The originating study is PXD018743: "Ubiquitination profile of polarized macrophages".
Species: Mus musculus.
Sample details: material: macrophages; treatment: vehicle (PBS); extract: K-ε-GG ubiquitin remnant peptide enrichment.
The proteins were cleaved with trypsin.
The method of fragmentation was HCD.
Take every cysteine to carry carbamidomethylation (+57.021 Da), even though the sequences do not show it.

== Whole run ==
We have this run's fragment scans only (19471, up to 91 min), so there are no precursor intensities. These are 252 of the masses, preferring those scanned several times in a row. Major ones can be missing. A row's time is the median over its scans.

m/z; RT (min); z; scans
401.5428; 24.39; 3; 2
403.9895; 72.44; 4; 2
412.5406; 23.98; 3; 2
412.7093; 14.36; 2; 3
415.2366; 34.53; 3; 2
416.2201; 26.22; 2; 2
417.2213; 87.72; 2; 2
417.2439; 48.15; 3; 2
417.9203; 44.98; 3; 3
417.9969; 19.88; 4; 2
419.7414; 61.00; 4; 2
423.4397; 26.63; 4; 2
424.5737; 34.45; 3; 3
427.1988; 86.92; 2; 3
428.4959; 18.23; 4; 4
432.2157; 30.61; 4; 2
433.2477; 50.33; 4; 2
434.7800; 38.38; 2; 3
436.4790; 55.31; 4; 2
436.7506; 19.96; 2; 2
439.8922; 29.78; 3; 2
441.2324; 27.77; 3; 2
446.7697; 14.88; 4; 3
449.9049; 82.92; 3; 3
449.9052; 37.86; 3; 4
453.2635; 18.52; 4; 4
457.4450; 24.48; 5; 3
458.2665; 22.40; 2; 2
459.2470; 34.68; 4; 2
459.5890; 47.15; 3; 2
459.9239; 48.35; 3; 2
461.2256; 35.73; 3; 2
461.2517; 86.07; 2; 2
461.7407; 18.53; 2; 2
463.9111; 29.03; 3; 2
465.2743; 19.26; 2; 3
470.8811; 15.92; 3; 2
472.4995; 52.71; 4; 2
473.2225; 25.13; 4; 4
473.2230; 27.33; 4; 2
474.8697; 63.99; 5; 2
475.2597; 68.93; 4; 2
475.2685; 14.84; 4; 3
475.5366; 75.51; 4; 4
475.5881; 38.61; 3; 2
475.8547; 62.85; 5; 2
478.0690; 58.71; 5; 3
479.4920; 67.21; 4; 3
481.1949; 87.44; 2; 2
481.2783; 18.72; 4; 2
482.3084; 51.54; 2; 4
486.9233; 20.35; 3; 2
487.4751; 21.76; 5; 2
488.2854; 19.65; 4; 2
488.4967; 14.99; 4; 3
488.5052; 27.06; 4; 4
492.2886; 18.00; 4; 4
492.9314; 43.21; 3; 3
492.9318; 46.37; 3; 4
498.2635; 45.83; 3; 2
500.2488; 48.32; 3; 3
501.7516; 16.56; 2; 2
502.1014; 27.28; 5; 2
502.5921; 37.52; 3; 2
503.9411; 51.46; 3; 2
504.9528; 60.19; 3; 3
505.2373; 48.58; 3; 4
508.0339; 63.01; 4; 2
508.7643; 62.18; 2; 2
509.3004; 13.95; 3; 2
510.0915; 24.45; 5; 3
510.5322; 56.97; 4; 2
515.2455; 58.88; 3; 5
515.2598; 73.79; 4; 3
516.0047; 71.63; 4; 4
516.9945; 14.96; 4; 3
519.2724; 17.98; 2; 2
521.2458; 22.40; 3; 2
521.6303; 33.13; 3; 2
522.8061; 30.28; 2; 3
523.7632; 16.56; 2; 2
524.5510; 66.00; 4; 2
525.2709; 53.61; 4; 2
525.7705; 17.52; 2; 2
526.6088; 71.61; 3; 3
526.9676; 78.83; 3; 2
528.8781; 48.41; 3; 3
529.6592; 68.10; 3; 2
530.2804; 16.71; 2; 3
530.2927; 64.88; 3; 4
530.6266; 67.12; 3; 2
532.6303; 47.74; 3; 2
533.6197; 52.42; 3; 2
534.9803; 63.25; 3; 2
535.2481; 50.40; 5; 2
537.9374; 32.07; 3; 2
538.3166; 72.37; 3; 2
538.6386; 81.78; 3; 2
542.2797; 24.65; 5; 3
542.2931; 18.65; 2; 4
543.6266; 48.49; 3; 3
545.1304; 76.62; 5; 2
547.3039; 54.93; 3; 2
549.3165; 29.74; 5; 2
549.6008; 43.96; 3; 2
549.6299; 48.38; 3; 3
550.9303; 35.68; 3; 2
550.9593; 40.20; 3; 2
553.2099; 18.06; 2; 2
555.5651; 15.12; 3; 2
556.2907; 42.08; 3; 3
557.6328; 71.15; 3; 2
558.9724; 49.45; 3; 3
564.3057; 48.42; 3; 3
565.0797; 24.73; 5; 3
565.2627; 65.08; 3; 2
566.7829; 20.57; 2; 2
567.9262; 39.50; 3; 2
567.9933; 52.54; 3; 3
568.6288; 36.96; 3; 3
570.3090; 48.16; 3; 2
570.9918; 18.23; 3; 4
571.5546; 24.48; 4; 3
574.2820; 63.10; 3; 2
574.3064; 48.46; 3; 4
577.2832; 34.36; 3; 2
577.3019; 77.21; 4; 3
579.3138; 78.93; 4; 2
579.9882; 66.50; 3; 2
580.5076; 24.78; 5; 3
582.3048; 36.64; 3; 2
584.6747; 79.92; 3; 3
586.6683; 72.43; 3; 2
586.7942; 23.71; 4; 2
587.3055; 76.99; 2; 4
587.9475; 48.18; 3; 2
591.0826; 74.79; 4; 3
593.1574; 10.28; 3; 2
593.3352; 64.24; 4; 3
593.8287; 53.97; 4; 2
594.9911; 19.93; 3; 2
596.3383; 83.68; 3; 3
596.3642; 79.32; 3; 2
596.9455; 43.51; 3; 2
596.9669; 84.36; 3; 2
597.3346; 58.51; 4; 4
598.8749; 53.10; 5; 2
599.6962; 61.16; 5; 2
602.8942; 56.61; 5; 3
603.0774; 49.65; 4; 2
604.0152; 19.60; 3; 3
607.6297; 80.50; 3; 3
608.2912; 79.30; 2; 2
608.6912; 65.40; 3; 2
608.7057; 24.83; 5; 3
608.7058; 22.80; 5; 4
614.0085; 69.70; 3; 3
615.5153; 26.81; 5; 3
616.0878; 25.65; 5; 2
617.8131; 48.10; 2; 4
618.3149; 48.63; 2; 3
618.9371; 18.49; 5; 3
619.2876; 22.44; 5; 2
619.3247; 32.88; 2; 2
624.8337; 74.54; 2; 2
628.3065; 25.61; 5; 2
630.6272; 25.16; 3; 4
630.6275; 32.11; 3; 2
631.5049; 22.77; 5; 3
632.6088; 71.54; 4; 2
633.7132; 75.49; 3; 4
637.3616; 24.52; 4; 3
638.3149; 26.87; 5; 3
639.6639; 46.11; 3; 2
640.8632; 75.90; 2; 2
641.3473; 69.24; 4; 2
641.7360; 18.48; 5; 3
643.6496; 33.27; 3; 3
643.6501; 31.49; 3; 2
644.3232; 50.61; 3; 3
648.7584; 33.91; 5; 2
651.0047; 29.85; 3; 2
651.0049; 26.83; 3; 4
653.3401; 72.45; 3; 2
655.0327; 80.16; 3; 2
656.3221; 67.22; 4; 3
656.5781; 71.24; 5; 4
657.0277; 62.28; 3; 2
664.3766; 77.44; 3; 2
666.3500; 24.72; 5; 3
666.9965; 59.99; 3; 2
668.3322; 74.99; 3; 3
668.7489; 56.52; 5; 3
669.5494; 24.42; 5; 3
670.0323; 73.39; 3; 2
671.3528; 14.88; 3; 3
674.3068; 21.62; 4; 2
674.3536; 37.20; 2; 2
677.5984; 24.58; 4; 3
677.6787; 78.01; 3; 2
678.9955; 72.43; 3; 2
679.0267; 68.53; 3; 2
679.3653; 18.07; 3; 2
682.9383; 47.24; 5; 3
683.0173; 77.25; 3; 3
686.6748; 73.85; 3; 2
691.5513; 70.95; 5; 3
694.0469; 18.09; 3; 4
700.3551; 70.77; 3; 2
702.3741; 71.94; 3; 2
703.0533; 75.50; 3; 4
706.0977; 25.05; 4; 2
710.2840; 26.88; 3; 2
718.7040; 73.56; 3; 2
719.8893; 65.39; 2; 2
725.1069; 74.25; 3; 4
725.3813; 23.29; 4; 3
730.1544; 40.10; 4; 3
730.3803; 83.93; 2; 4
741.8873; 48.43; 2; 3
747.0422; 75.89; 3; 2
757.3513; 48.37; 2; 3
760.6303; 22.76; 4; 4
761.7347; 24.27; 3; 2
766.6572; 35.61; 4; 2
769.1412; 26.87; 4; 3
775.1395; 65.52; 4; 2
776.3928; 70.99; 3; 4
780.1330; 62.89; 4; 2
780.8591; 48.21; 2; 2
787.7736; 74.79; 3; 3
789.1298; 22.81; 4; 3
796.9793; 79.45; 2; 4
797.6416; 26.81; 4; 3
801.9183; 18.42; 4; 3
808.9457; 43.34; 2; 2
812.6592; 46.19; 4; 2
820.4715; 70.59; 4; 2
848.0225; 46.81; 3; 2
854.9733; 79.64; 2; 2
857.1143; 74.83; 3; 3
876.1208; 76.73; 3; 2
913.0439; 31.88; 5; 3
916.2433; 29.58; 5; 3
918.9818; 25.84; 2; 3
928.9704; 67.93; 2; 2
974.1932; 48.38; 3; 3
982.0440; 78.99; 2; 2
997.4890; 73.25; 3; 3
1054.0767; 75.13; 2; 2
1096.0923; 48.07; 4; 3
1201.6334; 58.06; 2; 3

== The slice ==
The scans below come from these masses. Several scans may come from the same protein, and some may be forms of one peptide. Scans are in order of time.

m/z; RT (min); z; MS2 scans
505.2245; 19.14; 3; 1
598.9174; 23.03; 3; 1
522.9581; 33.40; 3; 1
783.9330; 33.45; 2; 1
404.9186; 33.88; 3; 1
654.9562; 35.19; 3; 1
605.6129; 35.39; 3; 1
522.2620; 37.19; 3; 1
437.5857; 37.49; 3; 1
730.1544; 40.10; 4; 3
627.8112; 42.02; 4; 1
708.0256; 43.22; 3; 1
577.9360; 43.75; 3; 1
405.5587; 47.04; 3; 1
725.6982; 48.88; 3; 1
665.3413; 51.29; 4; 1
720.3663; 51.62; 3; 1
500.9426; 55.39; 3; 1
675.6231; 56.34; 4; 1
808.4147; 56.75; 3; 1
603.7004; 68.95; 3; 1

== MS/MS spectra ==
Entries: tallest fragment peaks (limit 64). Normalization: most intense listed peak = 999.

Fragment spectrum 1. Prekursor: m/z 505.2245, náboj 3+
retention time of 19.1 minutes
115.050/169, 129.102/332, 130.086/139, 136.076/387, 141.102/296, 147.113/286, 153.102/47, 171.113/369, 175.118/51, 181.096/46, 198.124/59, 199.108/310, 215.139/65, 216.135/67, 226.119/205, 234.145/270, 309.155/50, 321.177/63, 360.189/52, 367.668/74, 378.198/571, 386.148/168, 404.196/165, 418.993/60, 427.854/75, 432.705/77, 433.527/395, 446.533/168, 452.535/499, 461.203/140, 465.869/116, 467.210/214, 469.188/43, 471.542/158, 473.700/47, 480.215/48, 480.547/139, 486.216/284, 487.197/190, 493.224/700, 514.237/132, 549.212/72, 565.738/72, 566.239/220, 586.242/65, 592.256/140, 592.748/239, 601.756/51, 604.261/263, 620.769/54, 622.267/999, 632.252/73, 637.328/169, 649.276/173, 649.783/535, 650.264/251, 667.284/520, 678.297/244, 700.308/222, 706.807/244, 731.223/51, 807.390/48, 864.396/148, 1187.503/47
Likeliest peptide: TPQCYK[GG]EDGSSK
Conf.: very high, 99%
Not ruled out: n/a
Protein: E3 ubiquitin-protein transferase MAEA (Maea, Q4VC33)
Assigned peaks: y6 = 622.267; y5 = 493.224; y4 = 378.198; imm Y = 136.076; a2 = 171.113; y1-H2O = 129.102; b2 = 199.108; y1 = 147.113; y2 = 234.145; y6-H2O = 604.261; b5 = 650.264; y11^2 = 706.807; int(CYK[GG]) = 566.239; int(PQ) = 226.119; b4 = 487.197; y10-H2O^2 = 649.276; int(PQC) = 386.148; y11^3 = 471.542; y7 = 864.396; y1-NH3 = 130.086; y8^2 = 514.237; y7^2 = 432.705; b5-H2O = 632.252; int(PQCY) = 549.212; y2-H2O = 216.135; y3 = 321.177; int(PQ-CO) = 198.124; y4-H2O = 360.189; b3-H2O = 309.155; y9 = 1187.503; b2-H2O = 181.096; b4-H2O = 469.188

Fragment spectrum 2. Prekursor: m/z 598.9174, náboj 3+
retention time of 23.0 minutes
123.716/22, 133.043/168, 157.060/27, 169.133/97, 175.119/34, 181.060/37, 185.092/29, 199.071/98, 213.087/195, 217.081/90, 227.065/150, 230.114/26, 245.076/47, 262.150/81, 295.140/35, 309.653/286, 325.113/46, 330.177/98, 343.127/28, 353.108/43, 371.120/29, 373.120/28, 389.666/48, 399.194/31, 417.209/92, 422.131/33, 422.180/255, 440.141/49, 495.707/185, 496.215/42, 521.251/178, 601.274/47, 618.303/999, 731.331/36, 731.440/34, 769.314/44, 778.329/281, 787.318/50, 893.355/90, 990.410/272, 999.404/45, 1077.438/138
Likeliest peptide: EDGSSK[GG]SPDCPVCSR
Conf.: very high, 99%
Not ruled out: n/a
Protein: E3 ubiquitin-protein transferase MAEA (Maea, Q4VC33)
Assigned peaks: y5 = 618.303; y5^2 = 309.653; y6 = 778.329; y8 = 990.410; y3 = 422.180; int(PD) = 213.087; y8^2 = 495.707; y4 = 521.251; imm C(cam) = 133.043; b2-H2O = 227.065; y9 = 1077.438; int(SK[GG]) = 330.177; int(SSK[GG]) = 417.209; y7 = 893.355; a2 = 217.081; y2 = 262.150; b7-H2O = 787.318; y6^2 = 389.666; b2 = 245.076; y5-NH3 = 601.274; b9-H2O = 999.404; y1 = 175.119; int(SSK[GG]-H2O) = 399.194; int(SP) = 185.092; b4-H2O = 371.120

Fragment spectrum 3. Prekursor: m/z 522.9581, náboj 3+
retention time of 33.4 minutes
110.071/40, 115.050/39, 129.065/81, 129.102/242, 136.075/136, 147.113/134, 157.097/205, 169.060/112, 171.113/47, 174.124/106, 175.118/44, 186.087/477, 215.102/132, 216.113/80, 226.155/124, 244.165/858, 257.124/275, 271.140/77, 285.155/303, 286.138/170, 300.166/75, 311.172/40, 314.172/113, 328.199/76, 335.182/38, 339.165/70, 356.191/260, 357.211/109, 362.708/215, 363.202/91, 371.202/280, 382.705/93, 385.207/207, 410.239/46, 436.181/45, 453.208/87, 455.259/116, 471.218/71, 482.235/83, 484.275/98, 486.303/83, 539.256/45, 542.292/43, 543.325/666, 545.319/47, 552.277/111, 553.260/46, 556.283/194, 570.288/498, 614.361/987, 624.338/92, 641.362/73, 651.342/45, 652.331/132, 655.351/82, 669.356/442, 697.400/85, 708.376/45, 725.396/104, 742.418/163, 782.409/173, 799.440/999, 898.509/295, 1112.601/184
Likeliest peptide: VGQAVDVVGQAGK[GG]PK
Conf.: very high, 99%
Not ruled out: n/a
Protein: 26S proteasome non-ATPase regulatory subunit 2 (Psmd2, Q8VDM4)
Assigned peaks: y7 = 799.440; y5 = 614.361; y2 = 244.165; y4 = 543.325; b6 = 570.288; int(GQ) = 186.087; b7 = 669.356; b3 = 285.155; y8 = 898.509; int(AGK[GG]) = 371.202; int(GQA) = 257.124; b4 = 356.191; a2 = 129.102; int(AVDV) = 385.207; b2 = 157.097; y10 = 1112.601; y7-NH3 = 782.409; int(AVD) = 286.138; y6 = 742.418; y1 = 147.113; int(VD) = 215.102; b7-NH3 = 652.331; y2-H2O = 226.155; b5 = 455.259; int(VDV) = 314.172; b6-H2O = 552.277; y6-NH3 = 725.396; y6-NH3^2 = 363.202; y3 = 486.303; int(AG) = 129.065; a4 = 328.199; int(GK[GG]) = 300.166; a7 = 641.362; b4-NH3 = 339.165; int(AV) = 171.113; b6-NH3 = 553.260; b7-H2O = 651.342; a6 = 542.292

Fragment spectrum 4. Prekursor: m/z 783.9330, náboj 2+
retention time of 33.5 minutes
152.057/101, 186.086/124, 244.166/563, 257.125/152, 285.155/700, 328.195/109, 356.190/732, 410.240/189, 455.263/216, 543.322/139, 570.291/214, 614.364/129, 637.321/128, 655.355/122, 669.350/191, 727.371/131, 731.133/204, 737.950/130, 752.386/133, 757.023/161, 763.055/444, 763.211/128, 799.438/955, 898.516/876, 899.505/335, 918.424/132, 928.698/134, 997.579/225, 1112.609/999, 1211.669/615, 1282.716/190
Same neutral mass as scan 3, at another charge and at about the same time. Shared peaks include that scan's b6, b7, y2, y4, y5, y7, y8 and y10.
Likeliest peptide: VGQAVDVVGQAGK[GG]PK
Conf.: very high, 99%
Not ruled out: n/a
Protein: 26S proteasome non-ATPase regulatory subunit 2 (Psmd2, Q8VDM4)
Assigned peaks: y10 = 1112.609; y7 = 799.438; y8 = 898.516; b4 = 356.190; b3 = 285.155; y11 = 1211.669; y2 = 244.166; y9 = 997.579; b5 = 455.263; b6 = 570.291; b7 = 669.350; y12 = 1282.716; int(GQA) = 257.125; y4 = 543.322; y5 = 614.364; int(GQ) = 186.086; a4 = 328.195

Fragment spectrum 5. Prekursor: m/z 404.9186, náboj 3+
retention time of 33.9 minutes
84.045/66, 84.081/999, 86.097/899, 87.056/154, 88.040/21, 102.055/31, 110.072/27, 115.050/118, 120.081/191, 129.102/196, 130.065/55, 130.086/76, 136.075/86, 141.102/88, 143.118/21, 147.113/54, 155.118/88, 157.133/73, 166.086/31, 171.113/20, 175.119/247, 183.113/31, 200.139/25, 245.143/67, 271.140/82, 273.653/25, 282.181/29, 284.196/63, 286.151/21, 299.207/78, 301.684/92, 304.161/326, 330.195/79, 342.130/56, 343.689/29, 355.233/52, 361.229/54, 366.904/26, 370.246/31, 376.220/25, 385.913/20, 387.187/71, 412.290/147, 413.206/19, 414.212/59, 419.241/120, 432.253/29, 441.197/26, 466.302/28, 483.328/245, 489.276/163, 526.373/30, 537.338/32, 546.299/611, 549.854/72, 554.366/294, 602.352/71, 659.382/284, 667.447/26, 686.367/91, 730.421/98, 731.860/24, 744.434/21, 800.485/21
Likeliest peptide: KAVLAALK[GG]ER
Conf.: very high, 99%
Not ruled out: n/a
Protein: Valine--tRNA ligase (Vars1, Q9Z1Q9)
Assigned peaks: imm K-NH3 = 84.081; imm L/I = 86.097; y3 = 546.299; y2 = 304.161; b6 = 554.366; y4 = 659.382; y1 = 175.119; b5 = 483.328; b4 = 412.290; y5 = 730.421; b3-H2O^2 = 141.102; y4^2 = 330.195; b3 = 299.207; imm E-H2O = 84.045; int(AVL) = 284.196; int(AVLA) = 355.233; b6-NH3 = 537.338; imm E = 102.055; b2-NH3 = 183.113; a6 = 526.373; b3-NH3 = 282.181; b5-NH3 = 466.302; b7 = 667.447; b2 = 200.139; y3^2 = 273.653; y2-H2O = 286.151; int(AV-CO) = 143.118; int(AV) = 171.113

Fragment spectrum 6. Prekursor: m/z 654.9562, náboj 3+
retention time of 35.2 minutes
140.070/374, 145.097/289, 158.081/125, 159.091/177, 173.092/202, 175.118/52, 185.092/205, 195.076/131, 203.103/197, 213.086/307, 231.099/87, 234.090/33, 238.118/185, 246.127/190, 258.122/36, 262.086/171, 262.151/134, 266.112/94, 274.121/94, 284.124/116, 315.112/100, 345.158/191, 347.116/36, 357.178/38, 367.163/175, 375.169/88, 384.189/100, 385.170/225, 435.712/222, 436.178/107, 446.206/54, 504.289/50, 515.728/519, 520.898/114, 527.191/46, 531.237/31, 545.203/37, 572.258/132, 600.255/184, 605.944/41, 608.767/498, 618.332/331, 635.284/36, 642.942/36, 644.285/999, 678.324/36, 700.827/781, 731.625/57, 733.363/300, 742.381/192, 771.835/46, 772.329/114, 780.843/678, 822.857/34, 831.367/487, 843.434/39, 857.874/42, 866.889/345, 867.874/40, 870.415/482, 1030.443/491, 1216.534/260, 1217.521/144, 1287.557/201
Likeliest peptide: ETATCLAWCHDNK[GG]SR
Conf.: very high, 99%
Not ruled out: n/a
Protein: E3 ubiquitin-protein transferase MAEA (Maea, Q4VC33)
Assigned peaks: y9^2 = 644.285; y10^2 = 700.827; y11^2 = 780.843; y7^2 = 515.728; y8^2 = 608.767; y7 = 1030.443; y12^2 = 831.367; y6 = 870.415; y13^2 = 866.889; y4 = 618.332; b2-H2O = 213.086; y5 = 733.363; int(TA-CO) = 145.097; y8 = 1216.534; b4-H2O = 385.170; y6^2 = 435.712; int(TA) = 173.092; y9 = 1287.557; a2 = 203.103; int(CLA) = 345.158; int(CL-CO) = 246.127; y8-NH3^2 = 600.255; imm W = 159.091; int(TC) = 262.086; y2 = 262.151; b3-H2O = 284.124; y11-NH3^2 = 772.329; int(CL) = 274.121; int(TCL) = 375.169; b2 = 231.099; int(ATCL) = 446.206; y1 = 175.118; y3 = 504.289; y11-H2O^2 = 771.835; y13-H2O^2 = 857.874; b5-H2O = 545.203; int(AW) = 258.122; y9-H2O^2 = 635.284; int(WC) = 347.116; y12-NH3^2 = 822.857; int(TC-CO) = 234.090; int(CLAW) = 531.237

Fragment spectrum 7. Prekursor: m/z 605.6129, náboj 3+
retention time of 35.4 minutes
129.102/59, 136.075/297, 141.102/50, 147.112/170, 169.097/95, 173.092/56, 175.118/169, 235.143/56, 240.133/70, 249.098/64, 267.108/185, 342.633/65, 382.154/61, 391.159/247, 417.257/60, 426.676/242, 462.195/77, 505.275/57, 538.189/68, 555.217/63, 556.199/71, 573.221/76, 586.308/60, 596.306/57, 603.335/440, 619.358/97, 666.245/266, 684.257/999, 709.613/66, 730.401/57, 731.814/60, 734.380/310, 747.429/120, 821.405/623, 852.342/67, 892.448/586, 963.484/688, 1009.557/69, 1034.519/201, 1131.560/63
Likeliest peptide: EHSSDQPAAASMWK[GG]R
Conf.: very high, 99%
Not ruled out: n/a
Protein: E3 ubiquitin-protein transferase MAEA (Maea, Q4VC33)
Assigned peaks: b6 = 684.257; y7 = 963.484; y5 = 821.405; y6 = 892.448; y3 = 603.335; y4 = 734.380; b6-H2O = 666.245; b7^2 = 391.159; b8^2 = 426.676; y8 = 1034.519; b2 = 267.108; y1 = 175.118; int(PA) = 169.097; b9^2 = 462.195; b5 = 556.199; int(PAA) = 240.133; b5-H2O = 538.189; b8 = 852.342; b6^2 = 342.633; b2-H2O = 249.098; y9 = 1131.560; b7-H2O^2 = 382.154; y2 = 417.257; y3-NH3 = 586.308; int(PA-CO) = 141.102

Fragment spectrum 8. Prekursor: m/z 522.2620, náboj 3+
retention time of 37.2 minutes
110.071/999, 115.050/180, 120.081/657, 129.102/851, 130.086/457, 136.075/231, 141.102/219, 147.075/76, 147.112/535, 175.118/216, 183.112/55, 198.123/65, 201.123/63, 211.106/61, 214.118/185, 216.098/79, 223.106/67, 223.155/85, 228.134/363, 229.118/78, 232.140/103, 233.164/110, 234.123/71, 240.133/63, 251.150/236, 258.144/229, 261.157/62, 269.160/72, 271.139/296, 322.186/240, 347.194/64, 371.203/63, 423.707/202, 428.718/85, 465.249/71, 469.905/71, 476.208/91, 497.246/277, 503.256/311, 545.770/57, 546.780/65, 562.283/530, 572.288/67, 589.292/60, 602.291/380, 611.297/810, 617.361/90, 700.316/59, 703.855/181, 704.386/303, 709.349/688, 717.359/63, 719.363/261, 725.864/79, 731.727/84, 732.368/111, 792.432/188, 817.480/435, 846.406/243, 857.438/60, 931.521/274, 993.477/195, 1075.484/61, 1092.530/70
Likeliest peptide: TK[GG]EVFHFSQAEK
Conf.: very high, 99%
Not ruled out: n/a
Protein: E3 ubiquitin-protein transferase MAEA (Maea, Q4VC33)
Assigned peaks: imm H = 110.071; y1-H2O = 129.102; y10^2 = 611.297; y6 = 709.349; imm F = 120.081; y1 = 147.112; y5 = 562.283; y1-NH3 = 130.086; y10-H2O^2 = 602.291; y8^2 = 497.246; b5 = 719.363; y7 = 846.406; y2-H2O = 258.144; y7^2 = 423.707; y8 = 993.477; y11^2 = 732.368; b6^2 = 428.718; int(SQ) = 216.098; int(EV) = 229.118; y9 = 1092.530; y9^2 = 546.780; y3 = 347.194; int(EV-CO) = 201.123; int(EV-H2O) = 211.106; b8^2 = 545.770

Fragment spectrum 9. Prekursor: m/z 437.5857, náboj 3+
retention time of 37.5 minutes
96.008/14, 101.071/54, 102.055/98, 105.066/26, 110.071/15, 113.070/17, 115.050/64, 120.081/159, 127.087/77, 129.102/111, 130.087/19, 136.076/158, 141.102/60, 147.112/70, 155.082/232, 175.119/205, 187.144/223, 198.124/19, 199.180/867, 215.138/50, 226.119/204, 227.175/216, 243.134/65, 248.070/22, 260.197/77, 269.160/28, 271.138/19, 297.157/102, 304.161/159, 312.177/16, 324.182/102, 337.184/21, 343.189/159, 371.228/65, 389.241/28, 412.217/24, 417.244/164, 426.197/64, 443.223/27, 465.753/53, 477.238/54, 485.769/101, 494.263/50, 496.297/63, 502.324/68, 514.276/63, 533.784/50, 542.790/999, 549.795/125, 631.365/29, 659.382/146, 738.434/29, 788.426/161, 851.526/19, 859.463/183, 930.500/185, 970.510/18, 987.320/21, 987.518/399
Likeliest peptide: IIPGAAEK[GG]IER
Conf.: very high, 99%
Not ruled out: n/a
Protein: Septin-2 (Septin2, P42208)
Assigned peaks: y9^2 = 542.790; a2 = 199.180; y8 = 987.518; int(PG) = 155.082; b2 = 227.175; y1 = 175.119; int(PGA) = 226.119; y7 = 930.500; y6 = 859.463; y3 = 417.244; y5 = 788.426; y2 = 304.161; y4 = 659.382; int(PGAA) = 297.157; imm E = 102.055; int(PG-CO) = 127.087; int(IE) = 243.134; int(PGAAE) = 426.197; y7^2 = 465.753; y8^2 = 494.263; y9-H2O^2 = 533.784; int(IE-CO) = 215.138; int(AEK[GG]) = 443.223

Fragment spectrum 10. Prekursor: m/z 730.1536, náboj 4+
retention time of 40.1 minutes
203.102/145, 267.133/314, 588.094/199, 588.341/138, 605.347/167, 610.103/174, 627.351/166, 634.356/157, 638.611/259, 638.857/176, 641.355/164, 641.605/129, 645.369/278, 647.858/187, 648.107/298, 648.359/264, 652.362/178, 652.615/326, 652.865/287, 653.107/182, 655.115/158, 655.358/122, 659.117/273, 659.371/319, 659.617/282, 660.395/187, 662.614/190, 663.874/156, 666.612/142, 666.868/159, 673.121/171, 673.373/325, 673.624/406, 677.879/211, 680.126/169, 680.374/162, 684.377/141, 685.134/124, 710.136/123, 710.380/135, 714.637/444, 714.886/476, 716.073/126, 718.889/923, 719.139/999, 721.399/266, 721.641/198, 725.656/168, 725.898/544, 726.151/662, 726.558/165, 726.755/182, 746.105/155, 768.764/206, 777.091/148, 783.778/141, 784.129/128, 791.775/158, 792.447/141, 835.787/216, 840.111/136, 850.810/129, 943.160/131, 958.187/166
Likeliest peptide: not identified

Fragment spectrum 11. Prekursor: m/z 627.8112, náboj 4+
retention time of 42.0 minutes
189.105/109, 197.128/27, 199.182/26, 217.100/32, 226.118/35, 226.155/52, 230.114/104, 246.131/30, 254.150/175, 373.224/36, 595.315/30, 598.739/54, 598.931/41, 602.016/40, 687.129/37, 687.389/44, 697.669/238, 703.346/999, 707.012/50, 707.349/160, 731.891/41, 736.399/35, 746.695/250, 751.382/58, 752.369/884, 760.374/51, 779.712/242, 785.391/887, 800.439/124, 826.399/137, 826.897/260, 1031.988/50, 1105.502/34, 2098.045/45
Likeliest peptide: unidentified

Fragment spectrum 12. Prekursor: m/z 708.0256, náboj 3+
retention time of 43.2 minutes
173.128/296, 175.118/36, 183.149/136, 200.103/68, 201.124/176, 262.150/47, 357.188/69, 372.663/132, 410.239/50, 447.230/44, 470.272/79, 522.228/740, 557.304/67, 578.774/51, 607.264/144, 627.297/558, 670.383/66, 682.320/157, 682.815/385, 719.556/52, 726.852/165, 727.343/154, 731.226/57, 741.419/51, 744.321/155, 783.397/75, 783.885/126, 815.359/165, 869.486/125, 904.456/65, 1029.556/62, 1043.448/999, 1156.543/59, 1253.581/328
Likeliest peptide: SLNK[GG]LAQPLPMAHCANSR
Conf.: very high, 99%
Not ruled out: n/a
Protein: E3 ubiquitin-protein transferase MAEA (Maea, Q4VC33)
Assigned peaks: y9 = 1043.448; y9^2 = 522.228; y11^2 = 627.297; y12-NH3^2 = 682.815; y11 = 1253.581; a2 = 173.128; b2 = 201.124; y13^2 = 726.852; y7 = 815.359; y12-H2O^2 = 682.320; y6 = 744.321; y5 = 607.264; y6^2 = 372.663; b7 = 869.486; int(LNK[GG]) = 470.272; y14^2 = 783.397; int(NK[GG]) = 357.188; int(AQ) = 200.103; b4 = 557.304; b5 = 670.383; y15^2 = 904.456; y10 = 1156.543; b6 = 741.419; y10^2 = 578.774; int(LAQP) = 410.239; y2 = 262.150; y4 = 447.230; y1 = 175.118

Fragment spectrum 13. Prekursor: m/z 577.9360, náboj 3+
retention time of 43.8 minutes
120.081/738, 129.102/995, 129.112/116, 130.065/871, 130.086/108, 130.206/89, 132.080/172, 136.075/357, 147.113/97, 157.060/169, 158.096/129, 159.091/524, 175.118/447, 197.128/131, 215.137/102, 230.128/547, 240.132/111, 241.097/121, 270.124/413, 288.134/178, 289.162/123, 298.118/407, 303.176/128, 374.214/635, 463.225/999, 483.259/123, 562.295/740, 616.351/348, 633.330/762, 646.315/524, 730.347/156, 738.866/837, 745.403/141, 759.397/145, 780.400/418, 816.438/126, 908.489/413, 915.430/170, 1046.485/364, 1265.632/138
Likeliest peptide: EWQELDDAEK[GG]AQR
Conf.: very high, 99%
Not ruled out: n/a
Protein: 26S proteasome non-ATPase regulatory subunit 2 (Psmd2, Q8VDM4)
Assigned peaks: y3 = 374.214; imm W = 159.091; y1 = 175.118; b2-H2O = 298.118; y8 = 1046.485; y4 = 616.351; a2 = 288.134; y5 = 745.403; y2 = 303.176; y6 = 816.438; imm R = 129.112

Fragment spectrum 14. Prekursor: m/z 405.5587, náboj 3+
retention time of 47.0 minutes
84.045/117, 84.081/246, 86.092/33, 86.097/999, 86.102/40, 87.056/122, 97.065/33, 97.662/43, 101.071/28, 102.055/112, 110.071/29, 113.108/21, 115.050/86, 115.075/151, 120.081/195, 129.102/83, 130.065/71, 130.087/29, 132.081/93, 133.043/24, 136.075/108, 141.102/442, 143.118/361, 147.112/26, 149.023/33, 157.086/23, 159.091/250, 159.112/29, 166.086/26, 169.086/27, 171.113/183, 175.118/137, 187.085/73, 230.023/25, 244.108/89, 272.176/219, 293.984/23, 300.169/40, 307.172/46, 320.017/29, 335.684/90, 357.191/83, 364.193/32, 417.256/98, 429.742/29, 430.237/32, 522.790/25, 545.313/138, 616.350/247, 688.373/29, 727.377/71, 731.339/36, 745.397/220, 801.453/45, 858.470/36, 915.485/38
Likeliest peptide: LWGLEAQK[GG]R
Conf.: very high, 99%
Not ruled out: n/a
Protein: SUMO-activating enzyme subunit 1 (Sae1, Q9R1T2)
Assigned peaks: imm L/I = 86.097; int(GL-CO) = 143.118; imm W = 159.091; y4 = 616.350; y5 = 745.397; a2 = 272.176; int(GL) = 171.113; y3 = 545.313; y1 = 175.118; imm E-H2O = 84.045; imm E = 102.055; y2 = 417.256; int(WG) = 244.108; b3 = 357.191; y5-H2O = 727.377; b2 = 300.169; y6 = 858.470; y5-H2O^2 = 364.193; y6^2 = 429.742; imm Q = 101.071

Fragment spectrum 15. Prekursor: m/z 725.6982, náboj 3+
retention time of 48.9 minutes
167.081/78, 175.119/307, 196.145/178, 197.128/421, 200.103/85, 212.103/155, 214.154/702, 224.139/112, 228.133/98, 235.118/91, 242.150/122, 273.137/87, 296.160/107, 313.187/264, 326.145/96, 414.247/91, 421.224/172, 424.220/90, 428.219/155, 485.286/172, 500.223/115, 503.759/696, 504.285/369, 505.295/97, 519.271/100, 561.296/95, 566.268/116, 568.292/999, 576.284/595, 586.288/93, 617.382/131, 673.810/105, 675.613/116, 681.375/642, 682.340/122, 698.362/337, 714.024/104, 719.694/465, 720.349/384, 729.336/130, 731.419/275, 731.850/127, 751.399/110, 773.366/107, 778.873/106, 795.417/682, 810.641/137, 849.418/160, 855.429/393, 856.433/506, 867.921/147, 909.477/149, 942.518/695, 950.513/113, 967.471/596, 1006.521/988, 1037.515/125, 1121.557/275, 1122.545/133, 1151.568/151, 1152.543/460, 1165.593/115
Likeliest peptide: QLAQYHAK[GG]DPNNLFM[Oxidation]VR
Conf.: very high, 99%
Not ruled out: n/a
Protein: 26S proteasome non-ATPase regulatory subunit 2 (Psmd2, Q8VDM4)
Assigned peaks: y4 = 568.292; y8 = 1006.521; a2 = 214.154; y8^2 = 503.759; y8-CH4SO = 942.518; y6 = 795.417; y5 = 681.375; y15^2 = 967.471; b9-H2O^2 = 576.284; parent-H2O^3 = 719.694; b9-NH3 = 1152.543; y1 = 175.119; y6-CH4SO = 731.419; b3 = 313.187; y3 = 421.224; int(PN) = 212.103; b9-H2O = 1151.568; y13^2 = 867.921; y5-CH4SO = 617.382; b8-NH3 = 1037.515; y10^2 = 682.340; b2 = 242.150; int(HAK[GG]D) = 566.268; int(AQYH) = 500.223; b2-H2O = 224.139; b3-NH3 = 296.160; int(NL) = 228.133; int(PNN) = 326.145; b4-NH3 = 424.220; int(AQ) = 200.103

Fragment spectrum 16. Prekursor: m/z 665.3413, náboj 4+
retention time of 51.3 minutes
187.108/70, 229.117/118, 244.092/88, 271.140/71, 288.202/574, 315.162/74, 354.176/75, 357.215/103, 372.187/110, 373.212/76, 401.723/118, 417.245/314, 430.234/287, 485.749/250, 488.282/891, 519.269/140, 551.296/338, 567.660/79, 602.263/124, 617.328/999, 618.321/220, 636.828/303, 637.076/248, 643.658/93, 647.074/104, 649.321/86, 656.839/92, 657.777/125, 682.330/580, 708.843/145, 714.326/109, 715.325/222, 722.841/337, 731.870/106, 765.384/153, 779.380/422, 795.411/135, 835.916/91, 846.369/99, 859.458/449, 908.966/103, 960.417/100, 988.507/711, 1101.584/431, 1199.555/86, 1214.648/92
Likeliest peptide: KVENEDMNKDQILLEK[GG]EAELR
Conf.: very high, 99%
Not ruled out: n/a
Protein: Septin-2 (Septin2, P42208)
Assigned peaks: y5 = 617.328; y4 = 488.282; y7 = 988.507; y2 = 288.202; y6 = 859.458; y8 = 1101.584; b13^2 = 779.380; y8^2 = 551.296; b12^2 = 722.841; y3 = 417.245; y6^2 = 430.234; y7-H2O^2 = 485.749; b6 = 715.325; b11-NH3^2 = 657.777; b10^2 = 602.263; int(VE) = 229.117; int(EK[GG]) = 372.187; b12-NH3^2 = 714.326; b3 = 357.215; b8 = 960.417; b7 = 846.369; b14^2 = 835.916; int(EN) = 244.092; int(EK[GG]-H2O) = 354.176

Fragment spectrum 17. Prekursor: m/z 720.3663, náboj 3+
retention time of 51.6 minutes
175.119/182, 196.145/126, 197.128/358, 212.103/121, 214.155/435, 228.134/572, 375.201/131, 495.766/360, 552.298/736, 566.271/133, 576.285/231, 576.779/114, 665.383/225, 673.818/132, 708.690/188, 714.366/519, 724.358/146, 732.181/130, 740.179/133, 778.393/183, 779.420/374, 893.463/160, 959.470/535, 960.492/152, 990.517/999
Against scan 15, this peptide measures about 16.00 Da lighter. Shared peaks include that scan's y1. Moved by the same mass, divided by the ion's charge: scan 15's y4 to 552.298, y5 to 665.383, y6 to 779.420, y8 to 990.517, y8^2 to 495.766.
Likeliest peptide: QLAQYHAK[GG]DPNNLFMVR
Conf.: very high, 99%
Not ruled out: n/a
Protein: 26S proteasome non-ATPase regulatory subunit 2 (Psmd2, Q8VDM4)
Assigned peaks: y8 = 990.517; y4 = 552.298; int(NL) = 228.134; y15^2 = 959.470; parent-H2O^3 = 714.366; a2 = 214.155; y6 = 779.420; y8^2 = 495.766; b9-H2O^2 = 576.285; y5 = 665.383; y12^2 = 778.393; y1 = 175.119; y7 = 893.463; int(HAK[GG]D) = 566.271; int(NLF) = 375.201; int(PN) = 212.103; b9-NH3^2 = 576.779

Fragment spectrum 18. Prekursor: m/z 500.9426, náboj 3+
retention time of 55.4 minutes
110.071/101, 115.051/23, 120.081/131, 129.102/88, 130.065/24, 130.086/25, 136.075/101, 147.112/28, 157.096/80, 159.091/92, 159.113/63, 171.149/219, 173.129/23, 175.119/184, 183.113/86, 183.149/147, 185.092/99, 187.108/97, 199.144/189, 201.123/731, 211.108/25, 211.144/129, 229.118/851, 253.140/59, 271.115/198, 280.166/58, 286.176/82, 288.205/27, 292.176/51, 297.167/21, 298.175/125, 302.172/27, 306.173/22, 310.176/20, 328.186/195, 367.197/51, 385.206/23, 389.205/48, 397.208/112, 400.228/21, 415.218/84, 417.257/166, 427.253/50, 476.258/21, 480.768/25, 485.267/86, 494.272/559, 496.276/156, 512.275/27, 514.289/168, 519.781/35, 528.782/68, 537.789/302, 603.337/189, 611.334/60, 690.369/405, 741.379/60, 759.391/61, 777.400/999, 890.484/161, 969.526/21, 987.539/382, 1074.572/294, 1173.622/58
Likeliest peptide: VEVVSPLSSWK[GG]R
Conf.: very high, 99%
Not ruled out: n/a
Protein: GPI-anchor transamidase component PIGU (Pigu, Q8K358)
Assigned peaks: y5 = 777.400; b2 = 229.118; a2 = 201.123; y7^2 = 494.272; y4 = 690.369; y7 = 987.539; y8^2 = 537.789; y8 = 1074.572; int(VV-CO) = 171.149; b3 = 328.186; y3 = 603.337; int(VV) = 199.144; y1 = 175.119; b5 = 514.289; y2 = 417.257; y6 = 890.484; b5-H2O = 496.276; int(PL-CO) = 183.149; int(PL) = 211.144; int(SPL) = 298.175; int(SP) = 185.092; int(VS) = 187.108; imm W = 159.091; y7-H2O^2 = 485.267; int(EVVS) = 415.218; int(VVS) = 286.176; int(SP-CO) = 157.096; y8-H2O^2 = 528.782; int(VS-CO) = 159.113; y5-H2O = 759.391; b6 = 611.334; int(SPL-H2O) = 280.166; b4 = 427.253; y5^2 = 389.205; y3^2 = 302.172; b2-H2O = 211.108; int(SPLS) = 385.206; y7-H2O = 969.526; y2-NH3 = 400.228; b3-H2O = 310.176

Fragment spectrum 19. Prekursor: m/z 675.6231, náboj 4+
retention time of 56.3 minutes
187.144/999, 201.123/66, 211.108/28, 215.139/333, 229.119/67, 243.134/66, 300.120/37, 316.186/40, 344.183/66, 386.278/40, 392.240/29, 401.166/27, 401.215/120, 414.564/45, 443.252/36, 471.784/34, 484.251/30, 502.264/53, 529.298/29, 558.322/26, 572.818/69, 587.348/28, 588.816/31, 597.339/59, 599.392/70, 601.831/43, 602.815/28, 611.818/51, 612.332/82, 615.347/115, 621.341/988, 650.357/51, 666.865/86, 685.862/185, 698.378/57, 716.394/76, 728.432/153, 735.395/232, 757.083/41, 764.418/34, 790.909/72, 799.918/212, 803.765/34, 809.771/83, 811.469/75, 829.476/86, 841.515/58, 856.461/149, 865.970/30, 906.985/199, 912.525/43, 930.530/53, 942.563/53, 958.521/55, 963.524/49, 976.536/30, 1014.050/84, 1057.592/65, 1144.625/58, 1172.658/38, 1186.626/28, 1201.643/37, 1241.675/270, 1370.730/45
Likeliest peptide: unassigned

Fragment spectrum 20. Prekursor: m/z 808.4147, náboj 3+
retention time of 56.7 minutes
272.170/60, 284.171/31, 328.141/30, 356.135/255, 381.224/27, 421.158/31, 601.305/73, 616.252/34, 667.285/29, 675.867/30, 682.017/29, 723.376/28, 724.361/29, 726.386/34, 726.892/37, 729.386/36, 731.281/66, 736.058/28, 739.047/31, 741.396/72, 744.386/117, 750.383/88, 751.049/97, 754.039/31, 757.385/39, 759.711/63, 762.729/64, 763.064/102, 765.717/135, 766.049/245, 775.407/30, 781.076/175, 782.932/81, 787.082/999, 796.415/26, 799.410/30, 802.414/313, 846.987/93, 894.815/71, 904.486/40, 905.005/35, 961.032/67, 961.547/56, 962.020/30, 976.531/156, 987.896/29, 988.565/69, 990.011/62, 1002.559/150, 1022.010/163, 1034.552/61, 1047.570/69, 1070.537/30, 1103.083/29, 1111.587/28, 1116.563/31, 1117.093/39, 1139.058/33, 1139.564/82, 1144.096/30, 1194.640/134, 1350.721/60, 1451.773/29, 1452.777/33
Likeliest peptide: no confident match

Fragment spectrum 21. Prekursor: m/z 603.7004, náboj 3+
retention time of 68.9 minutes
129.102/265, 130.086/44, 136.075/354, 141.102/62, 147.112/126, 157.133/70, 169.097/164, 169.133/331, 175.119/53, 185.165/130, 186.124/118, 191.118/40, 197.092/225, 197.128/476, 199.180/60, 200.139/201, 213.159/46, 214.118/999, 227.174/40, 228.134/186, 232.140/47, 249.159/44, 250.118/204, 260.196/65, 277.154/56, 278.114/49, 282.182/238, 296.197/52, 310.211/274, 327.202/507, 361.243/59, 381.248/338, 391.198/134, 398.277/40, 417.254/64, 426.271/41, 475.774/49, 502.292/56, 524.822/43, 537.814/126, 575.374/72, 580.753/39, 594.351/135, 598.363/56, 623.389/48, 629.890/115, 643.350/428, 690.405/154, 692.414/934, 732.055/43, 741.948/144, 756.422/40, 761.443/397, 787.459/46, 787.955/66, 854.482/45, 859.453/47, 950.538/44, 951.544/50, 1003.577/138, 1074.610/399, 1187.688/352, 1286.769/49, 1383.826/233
Likeliest peptide: VNIVPVIAK[GG]ADTLTLK
Conf.: very high, 99%
Not ruled out: n/a
Protein: Septin-2 (Septin2, P42208)
Assigned peaks: b2 = 214.118; y12^2 = 692.414; b3 = 327.202; int(VP) = 197.128; y9 = 1074.610; y7 = 761.443; y10 = 1187.688; int(PVIA) = 381.248; int(VP-CO) = 169.133; int(IVP) = 310.211; y1-H2O = 129.102; y12 = 1383.826; b2-NH3 = 197.092; int(NI-CO) = 200.139; int(NI) = 228.134; y6 = 690.405; y13^2 = 741.948; y8 = 1003.577; y10^2 = 594.351; int(IV-CO) = 185.165; y1 = 147.112; y9^2 = 537.814; a2 = 186.124; y5 = 575.374; y2 = 260.196; y3 = 361.243; y8^2 = 502.292; int(VPV) = 296.197; y11 = 1286.769; int(PVIAK[GG]) = 623.389; int(IV) = 213.159; y1-NH3 = 130.086; b9^2 = 524.822; b4 = 426.271; a4 = 398.277

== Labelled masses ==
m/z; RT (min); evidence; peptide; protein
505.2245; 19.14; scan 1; TPQCYK[GG]EDGSSK; Maea
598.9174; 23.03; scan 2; EDGSSK[GG]SPDCPVCSR; Maea
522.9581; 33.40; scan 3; VGQAVDVVGQAGK[GG]PK; Psmd2
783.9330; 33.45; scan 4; VGQAVDVVGQAGK[GG]PK; Psmd2
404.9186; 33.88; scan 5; KAVLAALK[GG]ER; Vars1
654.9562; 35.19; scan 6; ETATCLAWCHDNK[GG]SR; Maea
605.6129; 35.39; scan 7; EHSSDQPAAASMWK[GG]R; Maea
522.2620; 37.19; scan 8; TK[GG]EVFHFSQAEK; Maea
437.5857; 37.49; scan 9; IIPGAAEK[GG]IER; Septin2
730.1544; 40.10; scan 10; unknown; -
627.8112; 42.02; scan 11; unknown; -
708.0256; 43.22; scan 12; SLNK[GG]LAQPLPMAHCANSR; Maea
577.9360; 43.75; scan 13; EWQELDDAEK[GG]AQR; Psmd2
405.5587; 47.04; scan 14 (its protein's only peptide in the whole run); LWGLEAQK[GG]R; Sae1 (rests on one peptide)
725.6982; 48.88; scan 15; QLAQYHAK[GG]DPNNLFM[Oxidation]VR; Psmd2
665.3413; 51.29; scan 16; KVENEDMNKDQILLEK[GG]EAELR; Septin2
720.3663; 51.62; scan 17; QLAQYHAK[GG]DPNNLFMVR; Psmd2
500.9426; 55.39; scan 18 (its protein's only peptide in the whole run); VEVVSPLSSWK[GG]R; Pigu (rests on one peptide)
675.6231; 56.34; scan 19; unknown; -
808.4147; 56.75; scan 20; unknown; -
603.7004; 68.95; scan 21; VNIVPVIAK[GG]ADTLTLK; Septin2

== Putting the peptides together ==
- Scans 1, 2, 6, 7, 8 and 12: 6 peptides of E3 ubiquitin-protein transferase MAEA (Maea, Q4VC33). These scans cover residues 108-122, 174-188, 299-337 and 381-392 of its 396 residues.
- Scans 3, 4, 13, 15 and 17: 3 peptides of 26S proteasome non-ATPase regulatory subunit 2 (Psmd2, Q8VDM4). These scans cover residues 169-181, 747-763 and 846-860 of its 908 residues.
- Scans 9, 16 and 21: 3 peptides of Septin-2 (Septin2, P42208). These scans cover residues 67-77, 175-190 and 310-330 of its 361 residues.